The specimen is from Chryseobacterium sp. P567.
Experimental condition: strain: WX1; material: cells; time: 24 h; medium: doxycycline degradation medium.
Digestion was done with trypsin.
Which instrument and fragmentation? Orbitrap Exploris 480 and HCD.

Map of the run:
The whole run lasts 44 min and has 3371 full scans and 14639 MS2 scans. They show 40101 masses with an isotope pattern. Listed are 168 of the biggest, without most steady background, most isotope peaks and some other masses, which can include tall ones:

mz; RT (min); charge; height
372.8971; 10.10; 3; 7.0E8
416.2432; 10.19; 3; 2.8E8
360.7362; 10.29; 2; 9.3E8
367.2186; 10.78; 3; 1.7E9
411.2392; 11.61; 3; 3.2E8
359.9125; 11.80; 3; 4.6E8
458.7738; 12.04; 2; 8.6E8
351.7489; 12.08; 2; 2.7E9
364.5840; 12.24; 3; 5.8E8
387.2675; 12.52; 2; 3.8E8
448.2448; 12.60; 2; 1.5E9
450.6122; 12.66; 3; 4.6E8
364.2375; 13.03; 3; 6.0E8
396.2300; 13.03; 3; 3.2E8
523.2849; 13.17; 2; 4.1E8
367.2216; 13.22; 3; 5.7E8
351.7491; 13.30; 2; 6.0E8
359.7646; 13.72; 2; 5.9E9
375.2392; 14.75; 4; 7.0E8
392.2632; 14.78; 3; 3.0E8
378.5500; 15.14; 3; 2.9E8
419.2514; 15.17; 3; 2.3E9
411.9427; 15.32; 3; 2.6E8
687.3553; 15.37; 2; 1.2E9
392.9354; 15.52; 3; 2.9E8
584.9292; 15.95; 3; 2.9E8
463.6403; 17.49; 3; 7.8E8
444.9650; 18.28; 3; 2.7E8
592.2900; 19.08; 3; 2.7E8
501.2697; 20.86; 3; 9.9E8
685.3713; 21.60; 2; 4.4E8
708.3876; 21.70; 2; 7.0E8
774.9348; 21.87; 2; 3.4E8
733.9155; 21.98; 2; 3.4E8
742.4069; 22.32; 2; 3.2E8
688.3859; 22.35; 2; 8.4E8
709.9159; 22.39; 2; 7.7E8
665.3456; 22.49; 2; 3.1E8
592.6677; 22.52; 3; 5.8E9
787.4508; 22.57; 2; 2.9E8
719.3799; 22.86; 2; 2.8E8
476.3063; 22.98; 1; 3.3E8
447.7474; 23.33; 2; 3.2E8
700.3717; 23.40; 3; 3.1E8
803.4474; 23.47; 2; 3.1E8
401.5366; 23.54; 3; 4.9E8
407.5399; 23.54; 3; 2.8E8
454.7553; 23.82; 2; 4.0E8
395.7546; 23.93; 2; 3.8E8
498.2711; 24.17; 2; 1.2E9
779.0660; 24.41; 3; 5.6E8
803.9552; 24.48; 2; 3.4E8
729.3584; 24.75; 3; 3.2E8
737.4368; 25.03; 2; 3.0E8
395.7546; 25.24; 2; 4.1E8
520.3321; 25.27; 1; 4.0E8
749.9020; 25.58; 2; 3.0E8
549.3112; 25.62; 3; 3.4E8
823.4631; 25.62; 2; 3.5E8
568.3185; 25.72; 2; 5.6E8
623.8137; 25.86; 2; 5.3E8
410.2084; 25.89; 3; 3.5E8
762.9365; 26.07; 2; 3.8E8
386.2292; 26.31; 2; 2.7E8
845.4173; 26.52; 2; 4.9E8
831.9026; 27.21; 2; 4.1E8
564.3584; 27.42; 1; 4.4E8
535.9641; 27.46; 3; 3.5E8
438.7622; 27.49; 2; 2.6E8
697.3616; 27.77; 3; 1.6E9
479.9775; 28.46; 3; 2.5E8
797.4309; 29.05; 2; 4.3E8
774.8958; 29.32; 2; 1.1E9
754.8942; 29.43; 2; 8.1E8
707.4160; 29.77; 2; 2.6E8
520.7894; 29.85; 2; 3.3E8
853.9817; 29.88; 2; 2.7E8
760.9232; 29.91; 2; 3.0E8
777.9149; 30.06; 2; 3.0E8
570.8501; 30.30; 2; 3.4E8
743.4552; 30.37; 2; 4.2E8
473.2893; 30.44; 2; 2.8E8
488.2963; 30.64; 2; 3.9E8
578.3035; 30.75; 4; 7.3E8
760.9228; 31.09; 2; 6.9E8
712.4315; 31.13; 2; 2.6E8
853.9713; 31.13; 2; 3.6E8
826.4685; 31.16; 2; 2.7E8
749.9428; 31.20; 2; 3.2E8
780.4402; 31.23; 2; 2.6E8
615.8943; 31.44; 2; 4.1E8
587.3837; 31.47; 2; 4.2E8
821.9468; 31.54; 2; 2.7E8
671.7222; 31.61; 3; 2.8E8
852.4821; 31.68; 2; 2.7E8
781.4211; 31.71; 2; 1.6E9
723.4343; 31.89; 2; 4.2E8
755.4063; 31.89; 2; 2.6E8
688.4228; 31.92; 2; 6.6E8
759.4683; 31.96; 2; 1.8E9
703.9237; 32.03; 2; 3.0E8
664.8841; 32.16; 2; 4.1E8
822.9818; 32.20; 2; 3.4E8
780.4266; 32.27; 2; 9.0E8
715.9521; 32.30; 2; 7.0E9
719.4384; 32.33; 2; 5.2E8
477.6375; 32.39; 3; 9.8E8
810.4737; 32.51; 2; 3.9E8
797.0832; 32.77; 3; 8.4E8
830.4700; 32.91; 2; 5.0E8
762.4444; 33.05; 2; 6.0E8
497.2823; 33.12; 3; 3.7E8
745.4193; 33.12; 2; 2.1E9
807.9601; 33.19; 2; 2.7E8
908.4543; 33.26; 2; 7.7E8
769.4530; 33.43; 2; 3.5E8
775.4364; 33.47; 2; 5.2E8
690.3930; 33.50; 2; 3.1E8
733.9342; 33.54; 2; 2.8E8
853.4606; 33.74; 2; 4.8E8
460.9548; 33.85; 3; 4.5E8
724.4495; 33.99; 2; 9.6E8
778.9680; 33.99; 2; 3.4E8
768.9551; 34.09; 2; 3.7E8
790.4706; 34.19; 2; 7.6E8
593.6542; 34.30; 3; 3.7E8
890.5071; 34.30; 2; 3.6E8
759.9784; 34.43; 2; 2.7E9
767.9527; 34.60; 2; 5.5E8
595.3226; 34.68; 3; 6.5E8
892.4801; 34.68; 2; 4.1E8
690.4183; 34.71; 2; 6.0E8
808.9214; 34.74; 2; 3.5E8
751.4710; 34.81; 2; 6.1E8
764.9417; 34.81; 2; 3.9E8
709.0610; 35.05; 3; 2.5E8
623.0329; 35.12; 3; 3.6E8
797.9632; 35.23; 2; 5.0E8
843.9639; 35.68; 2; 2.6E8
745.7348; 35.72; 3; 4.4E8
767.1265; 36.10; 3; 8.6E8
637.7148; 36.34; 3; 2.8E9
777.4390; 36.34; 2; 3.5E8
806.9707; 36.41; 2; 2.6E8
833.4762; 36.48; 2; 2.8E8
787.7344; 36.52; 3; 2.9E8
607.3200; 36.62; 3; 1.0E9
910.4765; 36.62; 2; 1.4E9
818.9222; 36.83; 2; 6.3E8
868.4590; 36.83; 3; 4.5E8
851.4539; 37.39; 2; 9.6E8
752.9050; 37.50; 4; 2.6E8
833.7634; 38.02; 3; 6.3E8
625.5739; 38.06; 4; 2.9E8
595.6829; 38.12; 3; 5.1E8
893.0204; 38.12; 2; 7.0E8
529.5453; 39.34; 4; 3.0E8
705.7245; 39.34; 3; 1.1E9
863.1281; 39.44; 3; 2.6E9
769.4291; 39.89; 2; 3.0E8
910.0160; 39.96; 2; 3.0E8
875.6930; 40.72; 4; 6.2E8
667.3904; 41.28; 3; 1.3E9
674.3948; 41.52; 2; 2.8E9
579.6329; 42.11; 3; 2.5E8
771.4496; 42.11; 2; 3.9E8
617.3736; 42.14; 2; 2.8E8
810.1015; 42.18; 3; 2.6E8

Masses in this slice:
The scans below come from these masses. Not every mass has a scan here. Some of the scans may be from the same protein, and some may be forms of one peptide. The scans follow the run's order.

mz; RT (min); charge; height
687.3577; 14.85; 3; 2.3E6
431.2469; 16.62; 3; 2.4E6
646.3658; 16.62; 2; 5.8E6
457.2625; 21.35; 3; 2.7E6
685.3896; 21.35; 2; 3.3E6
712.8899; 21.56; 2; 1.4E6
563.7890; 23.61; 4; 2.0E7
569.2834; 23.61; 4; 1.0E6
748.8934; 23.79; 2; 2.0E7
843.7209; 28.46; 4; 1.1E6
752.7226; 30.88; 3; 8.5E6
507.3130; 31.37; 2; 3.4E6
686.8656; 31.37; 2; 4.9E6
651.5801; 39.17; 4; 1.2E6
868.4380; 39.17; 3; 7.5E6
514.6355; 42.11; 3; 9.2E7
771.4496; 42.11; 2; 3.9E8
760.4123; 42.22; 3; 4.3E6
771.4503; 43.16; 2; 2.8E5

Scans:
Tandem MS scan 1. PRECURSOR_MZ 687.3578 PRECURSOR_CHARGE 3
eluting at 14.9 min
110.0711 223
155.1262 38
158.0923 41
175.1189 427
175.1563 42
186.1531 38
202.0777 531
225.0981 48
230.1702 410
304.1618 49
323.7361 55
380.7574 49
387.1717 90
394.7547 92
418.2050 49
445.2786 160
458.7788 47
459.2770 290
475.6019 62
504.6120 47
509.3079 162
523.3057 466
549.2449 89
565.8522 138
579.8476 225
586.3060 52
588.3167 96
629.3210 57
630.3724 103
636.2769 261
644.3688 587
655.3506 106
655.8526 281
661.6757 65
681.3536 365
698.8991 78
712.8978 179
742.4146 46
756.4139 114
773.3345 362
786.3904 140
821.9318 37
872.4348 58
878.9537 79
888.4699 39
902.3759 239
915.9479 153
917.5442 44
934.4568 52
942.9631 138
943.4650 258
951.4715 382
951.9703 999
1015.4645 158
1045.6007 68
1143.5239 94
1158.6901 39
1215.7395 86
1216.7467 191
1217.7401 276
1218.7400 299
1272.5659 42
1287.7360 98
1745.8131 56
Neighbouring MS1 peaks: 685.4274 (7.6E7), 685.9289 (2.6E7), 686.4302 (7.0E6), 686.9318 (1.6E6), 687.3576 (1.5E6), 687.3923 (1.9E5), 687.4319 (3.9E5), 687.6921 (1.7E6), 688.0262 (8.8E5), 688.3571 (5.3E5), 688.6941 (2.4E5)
Best hit: (+229.16)-SK(+229.16)NEQLEHSMNER (near certain, 99%)
Annotated peaks: 110.0711 = imm H, 158.0923 = y1-NH3+, 175.1189 = y1+, 225.0981 = internal-HS, 230.1702 = intact tag, 304.1618 = y2+, 387.1717 = y6++, 394.7547 = b3++, 418.2050 = y3+, 459.2770 = b4++, 523.3057 = b5++, 549.2449 = y4+, 579.8476 = b6++, 636.2769 = y5+, 644.3688 = b7++, 681.3536 = precursor-H2O+++, 712.8978 = b8++, 756.4139 = b9++, 773.3345 = y6+, 821.9318 = b10++, 872.4348 = y12++, 878.9537 = b11++, 902.3759 = y7+, 917.5442 = b4+, 1015.4645 = y8+, 1045.6007 = b5+, 1143.5239 = y9+, 1158.6901 = b6+, 1272.5659 = y10+, 1287.7360 = b7+

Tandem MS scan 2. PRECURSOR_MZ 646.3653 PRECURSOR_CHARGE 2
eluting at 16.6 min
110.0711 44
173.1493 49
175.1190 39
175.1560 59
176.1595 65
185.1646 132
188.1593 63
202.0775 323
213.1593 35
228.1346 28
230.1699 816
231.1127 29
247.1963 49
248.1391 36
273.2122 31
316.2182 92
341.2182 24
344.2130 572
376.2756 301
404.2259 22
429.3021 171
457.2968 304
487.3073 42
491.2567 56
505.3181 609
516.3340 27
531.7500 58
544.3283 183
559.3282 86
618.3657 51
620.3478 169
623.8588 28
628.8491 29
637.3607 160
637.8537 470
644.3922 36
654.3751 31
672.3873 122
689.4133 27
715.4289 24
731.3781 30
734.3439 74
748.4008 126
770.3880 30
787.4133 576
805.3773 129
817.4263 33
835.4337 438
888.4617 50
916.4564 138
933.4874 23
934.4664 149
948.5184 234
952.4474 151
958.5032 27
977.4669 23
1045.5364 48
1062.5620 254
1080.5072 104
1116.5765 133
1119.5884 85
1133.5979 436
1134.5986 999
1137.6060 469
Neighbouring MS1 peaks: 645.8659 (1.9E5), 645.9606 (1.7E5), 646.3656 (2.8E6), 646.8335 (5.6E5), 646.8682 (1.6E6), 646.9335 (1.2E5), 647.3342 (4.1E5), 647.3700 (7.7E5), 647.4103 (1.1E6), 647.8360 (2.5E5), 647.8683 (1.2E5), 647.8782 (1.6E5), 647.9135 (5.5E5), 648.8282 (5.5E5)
Best hit: (+229.16)-NLSQDEK(+229.16) (very likely, 95%)
Annotated peaks: 230.1699 = intact tag, 316.2182 = a1+, 344.2130 = b1+, 376.2756 = y1+, 429.3021 = a2+, 457.2968 = b2+, 487.3073 = y2-H2O+, 505.3181 = y2+, 516.3340 = a3+, 544.3283 = b3+, 620.3478 = y3+, 637.3607 = precursor-H2O++, 637.8537 = precursor-NH3++, 644.3922 = a4+, 654.3751 = b4-H2O+, 672.3873 = b4+, 731.3781 = y4-NH3+, 748.4008 = y4+, 770.3880 = b5-NH3+, 787.4133 = b5+, 817.4263 = y5-H2O+, 835.4337 = y5+, 888.4617 = a6+, 916.4564 = b6+, 948.5184 = y6+

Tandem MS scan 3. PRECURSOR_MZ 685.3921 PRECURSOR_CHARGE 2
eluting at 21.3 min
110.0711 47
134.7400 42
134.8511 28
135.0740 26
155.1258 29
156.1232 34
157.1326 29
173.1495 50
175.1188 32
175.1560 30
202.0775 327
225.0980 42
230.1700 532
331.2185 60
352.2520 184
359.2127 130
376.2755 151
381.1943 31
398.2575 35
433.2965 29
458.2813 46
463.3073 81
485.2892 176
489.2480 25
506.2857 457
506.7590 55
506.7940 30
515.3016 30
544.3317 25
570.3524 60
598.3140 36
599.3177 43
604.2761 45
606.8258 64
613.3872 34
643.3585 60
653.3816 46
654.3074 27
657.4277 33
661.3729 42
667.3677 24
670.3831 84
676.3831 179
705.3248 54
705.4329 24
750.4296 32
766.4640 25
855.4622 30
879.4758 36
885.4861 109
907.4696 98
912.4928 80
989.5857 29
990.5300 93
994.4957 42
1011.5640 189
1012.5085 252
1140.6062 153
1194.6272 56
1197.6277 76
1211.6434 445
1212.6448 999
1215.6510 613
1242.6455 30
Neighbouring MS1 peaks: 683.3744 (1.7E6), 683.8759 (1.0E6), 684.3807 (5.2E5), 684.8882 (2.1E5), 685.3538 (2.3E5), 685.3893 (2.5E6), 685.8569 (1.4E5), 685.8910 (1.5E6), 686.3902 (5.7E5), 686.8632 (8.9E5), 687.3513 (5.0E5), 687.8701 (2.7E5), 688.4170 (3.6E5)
Best hit: (+229.16)-EVGQIESK(+229.16) plus a sodium ion in place of a proton (+21.982 Da), site not determined (very likely, 90%)
Annotated peaks: 230.1700 = intact tag, 331.2185 = a1+, 359.2127 = b1+, 376.2755 = y1+, 458.2813 = b2+, 463.3073 = y2+, 506.2857 = y7++, 515.3016 = b3+, 643.3585 = b4+, 676.3831 = precursor-H2O++, 879.4758 = a6+, 907.4696 = b6+, 912.4928 = y6+, 994.4957 = b7+, 1011.5640 = y7+

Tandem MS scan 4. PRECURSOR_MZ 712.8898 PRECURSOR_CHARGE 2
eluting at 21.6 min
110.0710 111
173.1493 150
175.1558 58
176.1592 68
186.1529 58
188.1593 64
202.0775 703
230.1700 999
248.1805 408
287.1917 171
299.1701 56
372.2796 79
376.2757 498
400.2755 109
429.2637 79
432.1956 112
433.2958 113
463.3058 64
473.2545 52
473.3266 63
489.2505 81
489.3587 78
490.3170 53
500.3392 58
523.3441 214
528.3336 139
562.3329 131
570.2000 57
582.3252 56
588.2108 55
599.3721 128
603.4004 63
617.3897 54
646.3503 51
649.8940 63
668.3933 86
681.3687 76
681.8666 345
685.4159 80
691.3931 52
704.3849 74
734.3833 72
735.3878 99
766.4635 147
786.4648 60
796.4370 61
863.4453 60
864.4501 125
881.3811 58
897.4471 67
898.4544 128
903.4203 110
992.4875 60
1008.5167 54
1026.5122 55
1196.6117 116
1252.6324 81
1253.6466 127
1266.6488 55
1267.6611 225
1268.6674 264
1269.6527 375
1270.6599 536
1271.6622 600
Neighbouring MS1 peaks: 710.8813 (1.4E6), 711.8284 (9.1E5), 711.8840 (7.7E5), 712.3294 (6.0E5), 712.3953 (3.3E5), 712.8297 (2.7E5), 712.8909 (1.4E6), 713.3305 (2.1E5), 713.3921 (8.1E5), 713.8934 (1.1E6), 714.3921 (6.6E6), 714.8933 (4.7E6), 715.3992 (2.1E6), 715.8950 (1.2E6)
Best hit: (+229.16)-GLQYGDEGK(+229.16) (near certain, 99%)
Annotated peaks: 230.1700 = intact tag, 287.1917 = b1+, 372.2796 = a2+, 376.2757 = y1+, 400.2755 = b2+, 433.2958 = y2+, 500.3392 = a3+, 528.3336 = b3+, 562.3329 = y3+, 691.3931 = b4+, 704.3849 = precursor-NH3++, 734.3833 = y5+, 863.4453 = b6+, 897.4471 = y6+, 992.4875 = b7+

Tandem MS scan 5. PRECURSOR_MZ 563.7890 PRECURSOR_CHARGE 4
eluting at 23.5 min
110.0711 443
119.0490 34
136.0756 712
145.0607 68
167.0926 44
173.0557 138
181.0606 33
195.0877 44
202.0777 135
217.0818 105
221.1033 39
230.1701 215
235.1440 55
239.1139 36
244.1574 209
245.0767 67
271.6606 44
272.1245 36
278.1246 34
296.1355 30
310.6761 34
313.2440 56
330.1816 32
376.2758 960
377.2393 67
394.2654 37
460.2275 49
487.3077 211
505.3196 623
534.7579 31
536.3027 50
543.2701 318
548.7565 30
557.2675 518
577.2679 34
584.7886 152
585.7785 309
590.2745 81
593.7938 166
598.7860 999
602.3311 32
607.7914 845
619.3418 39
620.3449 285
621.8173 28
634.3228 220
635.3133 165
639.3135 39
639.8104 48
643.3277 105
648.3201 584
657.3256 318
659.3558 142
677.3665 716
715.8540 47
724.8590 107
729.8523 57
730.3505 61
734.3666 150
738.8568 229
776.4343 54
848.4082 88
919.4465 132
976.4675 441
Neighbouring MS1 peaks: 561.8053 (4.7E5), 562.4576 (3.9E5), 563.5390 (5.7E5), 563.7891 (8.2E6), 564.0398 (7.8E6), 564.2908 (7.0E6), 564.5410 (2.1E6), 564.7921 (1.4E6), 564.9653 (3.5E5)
Best hit: (+229.16)-FQGGDNAGHTVYVGDEK(+229.16) (near certain, 99%)
Annotated peaks: 110.0711 = imm H, 136.0756 = imm Y, 145.0607 = internal-GD-CO, 167.0926 = internal-GH-CO, 173.0557 = internal-GD, 195.0877 = internal-GH, 217.0818 = internal-DE-CO, 221.1033 = internal-HT-H2O, 230.1701 = intact tag, 239.1139 = internal-HT, 244.1574 = y2-H2O++, 245.0767 = internal-DE, 272.1245 = internal-VGD, 278.1246 = internal-GHT-H2O, 296.1355 = internal-GHT, 310.6761 = y3++, 330.1816 = y4-H2O++, 376.2758 = y1+, 377.2393 = b1+, 487.3077 = y2-H2O+, 505.3196 = y2+, 548.7565 = b9-NH3++, 557.2675 = b9++, 598.7860 = b10-H2O++, 602.3311 = y3-H2O+, 607.7914 = b10++, 619.3418 = b4+, 620.3449 = y3+, 648.3201 = b11-H2O++, 657.3256 = b11++, 659.3558 = y4-H2O+, 677.3665 = y4+, 729.8523 = b12-H2O++, 730.3505 = b12-NH3++, 734.3666 = b5+, 738.8568 = b12++, 776.4343 = y5+, 848.4082 = b6+, 919.4465 = b7+, 976.4675 = b8+

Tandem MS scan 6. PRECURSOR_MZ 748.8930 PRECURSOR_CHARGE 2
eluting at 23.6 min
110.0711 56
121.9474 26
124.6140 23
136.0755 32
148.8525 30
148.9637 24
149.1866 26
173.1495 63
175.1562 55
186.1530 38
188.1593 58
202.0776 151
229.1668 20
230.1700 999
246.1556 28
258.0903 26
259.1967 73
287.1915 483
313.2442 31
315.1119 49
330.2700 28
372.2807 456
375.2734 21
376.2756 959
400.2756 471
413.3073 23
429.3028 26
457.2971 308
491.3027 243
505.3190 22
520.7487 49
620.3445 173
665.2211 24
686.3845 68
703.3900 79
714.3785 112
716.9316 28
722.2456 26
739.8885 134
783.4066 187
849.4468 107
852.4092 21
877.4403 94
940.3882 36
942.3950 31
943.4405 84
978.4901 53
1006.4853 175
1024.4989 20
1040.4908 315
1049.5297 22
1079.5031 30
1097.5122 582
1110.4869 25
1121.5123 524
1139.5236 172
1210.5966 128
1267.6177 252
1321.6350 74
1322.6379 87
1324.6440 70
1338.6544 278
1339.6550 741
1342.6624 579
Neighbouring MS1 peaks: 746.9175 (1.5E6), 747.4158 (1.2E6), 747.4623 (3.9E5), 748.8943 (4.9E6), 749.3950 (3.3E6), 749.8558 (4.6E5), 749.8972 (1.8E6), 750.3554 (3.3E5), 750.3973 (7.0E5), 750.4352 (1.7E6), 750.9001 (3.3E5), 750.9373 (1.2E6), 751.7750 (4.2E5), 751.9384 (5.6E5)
Best hit: (+229.16)-GIGPC(+57.02)YEDK(+229.16) (near certain, 99%)
Annotated peaks: 136.0755 = imm Y, 230.1700 = intact tag, 258.0903 = internal-PC(+57.02), 259.1967 = a1+, 287.1915 = b1+, 315.1119 = internal-GPC(+57.02), 372.2807 = a2+, 376.2756 = y1+, 400.2756 = b2+, 429.3028 = a3+, 457.2971 = b3+, 491.3027 = y2+, 520.7487 = y6++, 620.3445 = y3+, 665.2211 = internal-PC(+57.02)YED, 686.3845 = a5+, 714.3785 = b5+, 739.8885 = precursor-H2O++, 783.4066 = y4+, 849.4468 = a6+, 877.4403 = b6+, 943.4405 = y5+, 978.4901 = a7+, 1006.4853 = b7+, 1040.4908 = y6+, 1079.5031 = y7-H2O+, 1097.5122 = y7+, 1121.5123 = b8+, 1210.5966 = y8+

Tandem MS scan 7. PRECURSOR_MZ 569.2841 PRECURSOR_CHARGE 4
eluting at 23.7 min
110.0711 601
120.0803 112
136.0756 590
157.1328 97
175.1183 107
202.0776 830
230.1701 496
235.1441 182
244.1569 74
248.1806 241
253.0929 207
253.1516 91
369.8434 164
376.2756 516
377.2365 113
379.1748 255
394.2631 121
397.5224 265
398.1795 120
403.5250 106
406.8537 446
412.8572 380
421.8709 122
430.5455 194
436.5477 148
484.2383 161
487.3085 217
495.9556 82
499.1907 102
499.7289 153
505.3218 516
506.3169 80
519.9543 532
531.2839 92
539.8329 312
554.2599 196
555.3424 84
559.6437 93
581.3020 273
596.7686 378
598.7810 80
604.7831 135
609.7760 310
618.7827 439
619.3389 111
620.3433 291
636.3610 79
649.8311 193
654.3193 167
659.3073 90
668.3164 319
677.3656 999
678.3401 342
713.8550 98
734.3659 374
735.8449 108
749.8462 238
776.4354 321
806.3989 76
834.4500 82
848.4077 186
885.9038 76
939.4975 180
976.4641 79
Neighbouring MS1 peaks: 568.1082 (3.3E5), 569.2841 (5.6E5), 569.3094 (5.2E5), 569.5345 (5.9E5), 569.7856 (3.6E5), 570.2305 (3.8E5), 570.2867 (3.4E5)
Best hit: unknown

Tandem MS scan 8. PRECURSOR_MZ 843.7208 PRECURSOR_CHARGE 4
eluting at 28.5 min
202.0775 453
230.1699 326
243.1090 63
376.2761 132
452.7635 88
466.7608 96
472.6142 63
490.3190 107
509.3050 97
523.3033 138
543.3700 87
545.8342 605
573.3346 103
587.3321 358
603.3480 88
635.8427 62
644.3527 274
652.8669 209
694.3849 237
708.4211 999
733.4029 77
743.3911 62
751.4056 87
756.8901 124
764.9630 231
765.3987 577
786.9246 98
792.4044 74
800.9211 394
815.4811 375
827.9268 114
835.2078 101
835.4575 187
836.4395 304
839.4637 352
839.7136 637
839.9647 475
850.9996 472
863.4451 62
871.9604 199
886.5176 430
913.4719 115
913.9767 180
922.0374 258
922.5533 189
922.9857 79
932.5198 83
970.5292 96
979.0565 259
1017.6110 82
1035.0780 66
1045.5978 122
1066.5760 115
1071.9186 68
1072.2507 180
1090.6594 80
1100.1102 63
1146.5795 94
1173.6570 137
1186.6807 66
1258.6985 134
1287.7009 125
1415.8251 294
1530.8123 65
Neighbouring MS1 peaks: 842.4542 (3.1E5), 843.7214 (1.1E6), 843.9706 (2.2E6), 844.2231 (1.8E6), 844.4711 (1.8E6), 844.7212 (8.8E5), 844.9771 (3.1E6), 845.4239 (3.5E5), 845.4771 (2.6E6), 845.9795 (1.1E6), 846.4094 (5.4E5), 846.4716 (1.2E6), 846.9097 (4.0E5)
Best hit: (+229.16)-YRPTNALQNQNAAATLPLDK(+229.16)NENK(+229.16) (near certain, 99%)
Annotated peaks: 230.1699 = intact tag, 243.1090 = internal-QN, 376.2761 = y1+, 466.7608 = b6++, 472.6142 = y8+++, 490.3190 = y2+, 523.3033 = b7++, 545.8342 = y5++, 587.3321 = b8++, 603.3480 = y6++, 635.8427 = b9-NH3++, 644.3527 = b9++, 708.4211 = y8++, 733.4029 = y4+, 756.8901 = b11-NH3++, 764.9630 = y9++, 765.3987 = b11++, 792.4044 = b12-NH3++, 800.9211 = b12++, 815.4811 = y10++, 827.9268 = b13-NH3++, 836.4395 = b13++, 839.4637 = precursor-NH3++++, 839.7136 = precursor-NH3++++ M+1, 839.9647 = precursor-NH3++++ M+2, 850.9996 = y11++, 863.4451 = b14-NH3++, 871.9604 = b14++, 886.5176 = y12++, 913.4719 = b15-H2O++, 913.9767 = b15-NH3++, 922.0374 = y13++, 932.5198 = b6+, 979.0565 = y14++, 1045.5978 = b7+, 1090.6594 = y5+, 1100.1102 = y16++, 1173.6570 = b8+, 1287.7009 = b9+, 1415.8251 = y8+

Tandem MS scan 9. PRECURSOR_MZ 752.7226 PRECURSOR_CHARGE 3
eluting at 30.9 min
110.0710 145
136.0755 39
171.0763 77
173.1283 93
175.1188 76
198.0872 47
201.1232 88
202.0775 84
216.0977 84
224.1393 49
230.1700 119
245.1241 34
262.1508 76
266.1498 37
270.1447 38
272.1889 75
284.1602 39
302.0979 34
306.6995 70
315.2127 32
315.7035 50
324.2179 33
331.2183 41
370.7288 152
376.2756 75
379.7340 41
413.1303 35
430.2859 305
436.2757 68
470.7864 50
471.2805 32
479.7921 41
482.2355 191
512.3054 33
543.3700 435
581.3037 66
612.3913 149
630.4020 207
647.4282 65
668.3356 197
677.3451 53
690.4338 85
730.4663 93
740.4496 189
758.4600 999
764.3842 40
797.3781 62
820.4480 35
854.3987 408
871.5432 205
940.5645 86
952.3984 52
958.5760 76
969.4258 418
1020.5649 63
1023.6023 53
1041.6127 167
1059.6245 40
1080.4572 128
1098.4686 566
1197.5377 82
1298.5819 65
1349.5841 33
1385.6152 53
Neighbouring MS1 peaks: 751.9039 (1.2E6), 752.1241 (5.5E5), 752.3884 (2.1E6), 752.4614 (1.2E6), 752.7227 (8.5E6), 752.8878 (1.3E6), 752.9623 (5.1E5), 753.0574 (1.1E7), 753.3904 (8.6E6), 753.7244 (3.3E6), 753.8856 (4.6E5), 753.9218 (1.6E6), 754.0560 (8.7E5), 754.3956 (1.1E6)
Best hit: (+229.16)-TVISQISTVEN(+0.98)GESVGYSR (near certain, 99%)
Annotated peaks: 136.0755 = imm Y, 173.1283 = internal-IS-CO, 175.1188 = y1+, 198.0872 = internal-SQ-H2O, 201.1232 = internal-IS, 216.0977 = internal-SQ, 230.1700 = intact tag, 245.1241 = y2-NH3+, 262.1508 = y2+, 302.0979 = internal-EN(+0.98)G, 331.2183 = b1+, 430.2859 = b2+, 482.2355 = y4+, 543.3700 = b3+, 581.3037 = y5+, 612.3913 = b4-H2O+, 630.4020 = b4+, 668.3356 = y6+, 730.4663 = a5+, 740.4496 = b5-H2O+, 758.4600 = b5+, 797.3781 = y7+, 854.3987 = y8+, 871.5432 = b6+, 940.5645 = b7-H2O+, 952.3984 = y9-NH3+, 958.5760 = b7+, 969.4258 = y9+, 1041.6127 = b8-H2O+, 1059.6245 = b8+, 1080.4572 = y10-H2O+, 1098.4686 = y10+, 1197.5377 = y11+, 1298.5819 = y12+, 1385.6152 = y13+

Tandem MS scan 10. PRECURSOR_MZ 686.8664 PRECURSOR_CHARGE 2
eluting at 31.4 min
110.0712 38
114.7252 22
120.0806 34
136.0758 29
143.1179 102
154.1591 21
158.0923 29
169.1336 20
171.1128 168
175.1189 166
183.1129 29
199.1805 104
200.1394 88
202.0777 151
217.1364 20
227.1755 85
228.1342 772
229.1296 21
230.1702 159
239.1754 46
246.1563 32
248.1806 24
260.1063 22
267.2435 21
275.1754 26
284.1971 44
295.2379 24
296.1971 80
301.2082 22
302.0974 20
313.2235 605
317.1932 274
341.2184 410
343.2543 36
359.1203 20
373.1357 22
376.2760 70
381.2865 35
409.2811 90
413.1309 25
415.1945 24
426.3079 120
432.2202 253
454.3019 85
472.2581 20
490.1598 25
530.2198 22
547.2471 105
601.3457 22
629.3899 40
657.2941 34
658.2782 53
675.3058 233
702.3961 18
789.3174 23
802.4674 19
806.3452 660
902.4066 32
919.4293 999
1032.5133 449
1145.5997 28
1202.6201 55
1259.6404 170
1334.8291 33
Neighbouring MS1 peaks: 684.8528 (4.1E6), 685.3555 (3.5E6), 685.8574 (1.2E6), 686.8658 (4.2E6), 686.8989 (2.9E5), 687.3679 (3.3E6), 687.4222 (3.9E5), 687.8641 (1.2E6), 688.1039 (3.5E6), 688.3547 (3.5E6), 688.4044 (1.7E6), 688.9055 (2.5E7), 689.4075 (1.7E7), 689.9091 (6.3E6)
Best hit: IGGLILMQDDAAR (near certain, 99%)
Annotated peaks: 143.1179 = a2+, 158.0923 = y1-NH3+, 171.1128 = b2+, 175.1189 = y1+, 199.1805 = internal-LI-CO, 200.1394 = a3+, 227.1755 = internal-LI, 228.1342 = b3+, 229.1296 = y2-NH3+, 246.1563 = y2+, 260.1063 = internal-MQ, 284.1971 = internal-GLI, 302.0974 = internal-DDA, 313.2235 = a4+, 317.1932 = y3+, 341.2184 = b4+, 359.1203 = internal-QDD, 373.1357 = internal-DDAA, 415.1945 = y4-NH3+, 426.3079 = a5+, 432.2202 = y4+, 454.3019 = b5+, 490.1598 = internal-MQDD, 530.2198 = y5-NH3+, 547.2471 = y5+, 657.2941 = y6-H2O+, 658.2782 = y6-NH3+, 675.3058 = y6+, 789.3174 = y7-NH3+, 806.3452 = y7+, 902.4066 = y8-NH3+, 919.4293 = y8+, 1032.5133 = y9+, 1145.5997 = y10+, 1202.6201 = y11+, 1259.6404 = y12+

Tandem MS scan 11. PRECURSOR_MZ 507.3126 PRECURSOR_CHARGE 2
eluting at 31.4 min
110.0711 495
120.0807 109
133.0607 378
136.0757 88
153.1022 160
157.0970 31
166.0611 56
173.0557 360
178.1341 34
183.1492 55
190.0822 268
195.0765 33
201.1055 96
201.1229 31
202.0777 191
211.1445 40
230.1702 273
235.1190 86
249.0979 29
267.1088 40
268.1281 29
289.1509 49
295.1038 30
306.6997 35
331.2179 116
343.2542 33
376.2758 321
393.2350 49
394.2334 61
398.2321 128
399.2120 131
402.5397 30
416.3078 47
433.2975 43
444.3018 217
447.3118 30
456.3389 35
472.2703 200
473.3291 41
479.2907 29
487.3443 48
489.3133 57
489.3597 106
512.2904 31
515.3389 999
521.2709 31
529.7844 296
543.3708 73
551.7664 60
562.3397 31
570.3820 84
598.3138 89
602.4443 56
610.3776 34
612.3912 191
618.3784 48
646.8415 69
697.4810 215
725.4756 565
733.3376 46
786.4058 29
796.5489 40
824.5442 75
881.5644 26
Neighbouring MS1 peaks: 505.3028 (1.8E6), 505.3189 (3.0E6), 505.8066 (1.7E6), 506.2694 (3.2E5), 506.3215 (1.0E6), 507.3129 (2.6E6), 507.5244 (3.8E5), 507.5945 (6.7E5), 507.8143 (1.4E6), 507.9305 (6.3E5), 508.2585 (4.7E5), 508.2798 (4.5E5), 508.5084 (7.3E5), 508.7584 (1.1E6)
Best hit: (+229.16)-TLAPIVGN (near certain, 99%)
Annotated peaks: 133.0607 = y1+, 157.0970 = internal-VG, 173.0557 = y2-NH3+, 183.1492 = internal-PI-CO, 190.0822 = y2+, 211.1445 = internal-PI, 230.1702 = intact tag, 289.1509 = y3+, 331.2179 = b1+, 416.3078 = a2+, 444.3018 = b2+, 487.3443 = a3+, 515.3389 = b3+, 612.3912 = b4+, 697.4810 = a5+, 725.4756 = b5+, 796.5489 = a6+, 824.5442 = b6+, 881.5644 = b7+

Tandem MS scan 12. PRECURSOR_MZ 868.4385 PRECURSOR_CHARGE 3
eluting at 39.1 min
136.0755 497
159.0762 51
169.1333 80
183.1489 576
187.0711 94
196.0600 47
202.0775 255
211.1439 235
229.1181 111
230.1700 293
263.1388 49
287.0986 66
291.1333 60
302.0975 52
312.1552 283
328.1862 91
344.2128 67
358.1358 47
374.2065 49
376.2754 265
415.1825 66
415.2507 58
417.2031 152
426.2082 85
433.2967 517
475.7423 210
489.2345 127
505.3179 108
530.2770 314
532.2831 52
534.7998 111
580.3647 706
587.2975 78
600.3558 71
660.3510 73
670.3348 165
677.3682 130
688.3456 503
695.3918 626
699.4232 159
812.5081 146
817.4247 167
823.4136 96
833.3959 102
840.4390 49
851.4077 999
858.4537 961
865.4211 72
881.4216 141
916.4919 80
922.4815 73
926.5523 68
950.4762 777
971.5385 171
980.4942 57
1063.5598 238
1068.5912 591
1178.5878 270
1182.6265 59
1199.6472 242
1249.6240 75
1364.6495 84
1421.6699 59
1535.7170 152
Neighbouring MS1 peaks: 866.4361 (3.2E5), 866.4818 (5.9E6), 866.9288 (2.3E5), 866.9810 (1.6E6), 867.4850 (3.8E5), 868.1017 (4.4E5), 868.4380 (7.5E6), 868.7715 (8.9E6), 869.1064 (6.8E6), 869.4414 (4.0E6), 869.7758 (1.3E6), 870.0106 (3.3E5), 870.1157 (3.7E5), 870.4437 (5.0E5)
Best hit: (+229.16)-NADGTYVLDADGNPIYDFGK(+229.16) (near certain, 99%)
Annotated peaks: 136.0755 = imm Y, 159.0762 = internal-GT, 183.1489 = internal-PI-CO, 187.0711 = internal-AD, 211.1439 = internal-PI, 229.1181 = internal-LD, 230.1700 = intact tag, 263.1388 = internal-YV, 287.0986 = internal-DGN, 302.0975 = internal-DAD, 328.1862 = internal-VLD, 344.2128 = b1+, 358.1358 = internal-ADGN, 374.2065 = internal-PIY, 376.2754 = y1+, 415.1825 = internal-LDAD, 415.2507 = b2+, 433.2967 = y2+, 489.2345 = internal-PIYD, 530.2770 = b3+, 534.7998 = y7++, 580.3647 = y3+, 587.2975 = b4+, 660.3510 = a5+, 670.3348 = b5-H2O+, 688.3456 = b5+, 695.3918 = y4+, 823.4136 = a6+, 833.3959 = b6-H2O+, 840.4390 = y5-H2O+, 851.4077 = b6+, 858.4537 = y5+, 922.4815 = a7+, 950.4762 = b7+, 971.5385 = y6+, 1063.5598 = b8+, 1068.5912 = y7+, 1178.5878 = b9+, 1182.6265 = y8+, 1249.6240 = b10+, 1364.6495 = b11+, 1421.6699 = b12+, 1535.7170 = b13+

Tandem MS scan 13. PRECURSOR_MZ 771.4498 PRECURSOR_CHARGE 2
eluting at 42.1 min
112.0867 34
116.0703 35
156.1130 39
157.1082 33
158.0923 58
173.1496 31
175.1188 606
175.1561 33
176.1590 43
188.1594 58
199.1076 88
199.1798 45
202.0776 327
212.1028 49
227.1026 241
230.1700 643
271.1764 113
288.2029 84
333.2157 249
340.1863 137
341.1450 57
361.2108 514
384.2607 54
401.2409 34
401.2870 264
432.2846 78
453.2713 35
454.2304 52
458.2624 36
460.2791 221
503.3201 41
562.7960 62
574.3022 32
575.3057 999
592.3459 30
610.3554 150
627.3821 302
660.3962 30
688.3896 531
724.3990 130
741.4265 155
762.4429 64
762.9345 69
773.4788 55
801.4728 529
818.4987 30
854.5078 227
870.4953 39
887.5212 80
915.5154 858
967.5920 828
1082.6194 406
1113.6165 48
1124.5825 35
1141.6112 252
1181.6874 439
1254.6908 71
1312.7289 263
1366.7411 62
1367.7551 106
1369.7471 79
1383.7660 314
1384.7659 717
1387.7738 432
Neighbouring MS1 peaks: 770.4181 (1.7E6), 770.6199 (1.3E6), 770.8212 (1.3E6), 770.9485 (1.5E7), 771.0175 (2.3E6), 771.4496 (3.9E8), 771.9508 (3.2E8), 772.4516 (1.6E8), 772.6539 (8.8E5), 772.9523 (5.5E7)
Best hit: (+229.16)-MVDLLNPEILR (near certain, 99%)
Annotated peaks: 112.0867 = imm R-NH3, 157.1082 = y1-H2O+, 158.0923 = y1-NH3+, 175.1188 = y1+, 199.1076 = internal-PE-CO, 212.1028 = internal-NP, 227.1026 = internal-PE, 230.1700 = intact tag, 271.1764 = y2-NH3+, 288.2029 = y2+, 333.2157 = a1+, 340.1863 = internal-PEI, 341.1450 = internal-NPE, 361.2108 = b1+, 384.2607 = y3-NH3+, 401.2870 = y3+, 432.2846 = a2+, 453.2713 = internal-PEIL, 454.2304 = internal-LNPE, 460.2791 = b2+, 575.3057 = b3+, 610.3554 = y5-NH3+, 627.3821 = y5+, 660.3962 = a4+, 688.3896 = b4+, 724.3990 = y6-NH3+, 741.4265 = y6+, 762.4429 = precursor-H2O++, 762.9345 = precursor-NH3++, 773.4788 = a5+, 801.4728 = b5+, 854.5078 = y7+, 887.5212 = a6+, 915.5154 = b6+, 967.5920 = y8+, 1082.6194 = y9+, 1113.6165 = a8+, 1124.5825 = b8-NH3+, 1141.6112 = b8+, 1181.6874 = y10+, 1254.6908 = b9+

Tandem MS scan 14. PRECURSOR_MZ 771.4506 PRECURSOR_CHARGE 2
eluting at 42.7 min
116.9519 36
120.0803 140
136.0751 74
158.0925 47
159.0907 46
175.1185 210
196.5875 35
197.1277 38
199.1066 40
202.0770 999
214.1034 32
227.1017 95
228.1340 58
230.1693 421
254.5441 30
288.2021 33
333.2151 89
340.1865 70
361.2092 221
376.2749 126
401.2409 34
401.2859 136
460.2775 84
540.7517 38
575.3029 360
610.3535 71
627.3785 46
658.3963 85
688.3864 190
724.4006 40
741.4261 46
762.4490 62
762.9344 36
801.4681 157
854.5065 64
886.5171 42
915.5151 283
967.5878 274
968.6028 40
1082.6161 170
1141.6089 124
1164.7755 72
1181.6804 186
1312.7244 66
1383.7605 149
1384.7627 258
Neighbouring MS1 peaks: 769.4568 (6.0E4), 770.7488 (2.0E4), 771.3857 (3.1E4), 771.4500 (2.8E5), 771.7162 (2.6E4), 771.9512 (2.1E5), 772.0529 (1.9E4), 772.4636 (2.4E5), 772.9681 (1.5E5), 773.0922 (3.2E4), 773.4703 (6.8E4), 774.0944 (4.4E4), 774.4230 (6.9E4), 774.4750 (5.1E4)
Same precursor as scan 13. Shared peaks include that scan's y2+, y3+, y5+, y6+, y7+, y8+, y9+ and y10+.
Best hit: (+229.16)-MVDLLNPEILR (near certain, 99%)
Annotated peaks: 158.0925 = y1-NH3+, 175.1185 = y1+, 199.1066 = internal-PE-CO, 227.1017 = internal-PE, 228.1340 = internal-LN, 230.1693 = intact tag, 288.2021 = y2+, 333.2151 = a1+, 340.1865 = internal-PEI, 361.2092 = b1+, 401.2859 = y3+, 460.2775 = b2+, 575.3029 = b3+, 610.3535 = y5-NH3+, 627.3785 = y5+, 688.3864 = b4+, 724.4006 = y6-NH3+, 741.4261 = y6+, 762.4490 = precursor-H2O++, 762.9344 = precursor-NH3++, 801.4681 = b5+, 854.5065 = y7+, 915.5151 = b6+, 967.5878 = y8+, 1082.6161 = y9+, 1141.6089 = b8+, 1181.6804 = y10+

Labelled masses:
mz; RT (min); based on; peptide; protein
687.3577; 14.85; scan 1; (+229.16)-SK(+229.16)NEQLEHSMNER; Rho-GAP domain-containing protein (A0A411DPR1)
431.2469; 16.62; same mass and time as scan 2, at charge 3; (+229.16)-NLSQDEK(+229.16); beta-N-acetylhexosaminidase (A0AAD1DW46)
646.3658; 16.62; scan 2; (+229.16)-NLSQDEK(+229.16); beta-N-acetylhexosaminidase (A0AAD1DW46)
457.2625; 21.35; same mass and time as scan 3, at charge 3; (+229.16)-EVGQIESK(+229.16) plus a sodium ion in place of a proton (+21.982 Da), site not determined; purA
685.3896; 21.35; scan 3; (+229.16)-EVGQIESK(+229.16) with a sodium ion in place of a proton (+21.982 Da); the site is not settled; purA
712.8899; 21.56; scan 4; (+229.16)-GLQYGDEGK(+229.16); purA
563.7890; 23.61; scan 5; (+229.16)-FQGGDNAGHTVYVGDEK(+229.16); purA
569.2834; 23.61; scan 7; unlabelled; -
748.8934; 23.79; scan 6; (+229.16)-GIGPC(+57.02)YEDK(+229.16); purA
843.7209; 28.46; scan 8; (+229.16)-YRPTNALQNQNAAATLPLDK(+229.16)NENK(+229.16); TonB-dependent receptor (A0A411DR24)
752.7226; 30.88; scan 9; (+229.16)-TVISQISTVEN(+0.98)GESVGYSR; Alanine racemase (A0A411DS48)
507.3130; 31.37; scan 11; (+229.16)-TLAPIVGN; Alanine racemase (A0A411DS48)
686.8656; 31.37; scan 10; IGGLILMQDDAAR; beta-N-acetylhexosaminidase (A0AAD1DW46)
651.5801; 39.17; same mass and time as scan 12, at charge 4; (+229.16)-NADGTYVLDADGNPIYDFGK(+229.16); TonB-dependent receptor (A0A411DR24)
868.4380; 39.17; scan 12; (+229.16)-NADGTYVLDADGNPIYDFGK(+229.16); TonB-dependent receptor (A0A411DR24)
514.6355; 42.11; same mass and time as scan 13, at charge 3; (+229.16)-MVDLLNPEILR; purA
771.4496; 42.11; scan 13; (+229.16)-MVDLLNPEILR; purA
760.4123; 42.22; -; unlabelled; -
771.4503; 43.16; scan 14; (+229.16)-MVDLLNPEILR; purA

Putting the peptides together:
- Scans 2 and 10: 2 peptides of beta-N-acetylhexosaminidase (EG352_17800, A0AAD1DW46, Chryseobacterium indologenes). These scans cover residues 46-52 and 82-94 of its 567 residues.
- Scans 3, 4, 5, 6, 13 and 14: 5 peptides of Adenylosuccinate synthetase (purA, A0A411DQU9, Chryseobacterium indologenes). These scans cover residues 8-16, 33-49, 82-89, 131-139 and 147-157 of its 428 residues.
- Scans 8 and 12: 2 peptides of TonB-dependent receptor (EU348_17185, A0A411DR24, Chryseobacterium indologenes). These scans cover residues 371-414 of its 977 residues.
- Scans 9 and 11: 2 peptides of Alanine racemase (EU348_19135, A0A411DS48, Chryseobacterium indologenes). These scans cover residues 693-711 and 748-755 of its 815 residues.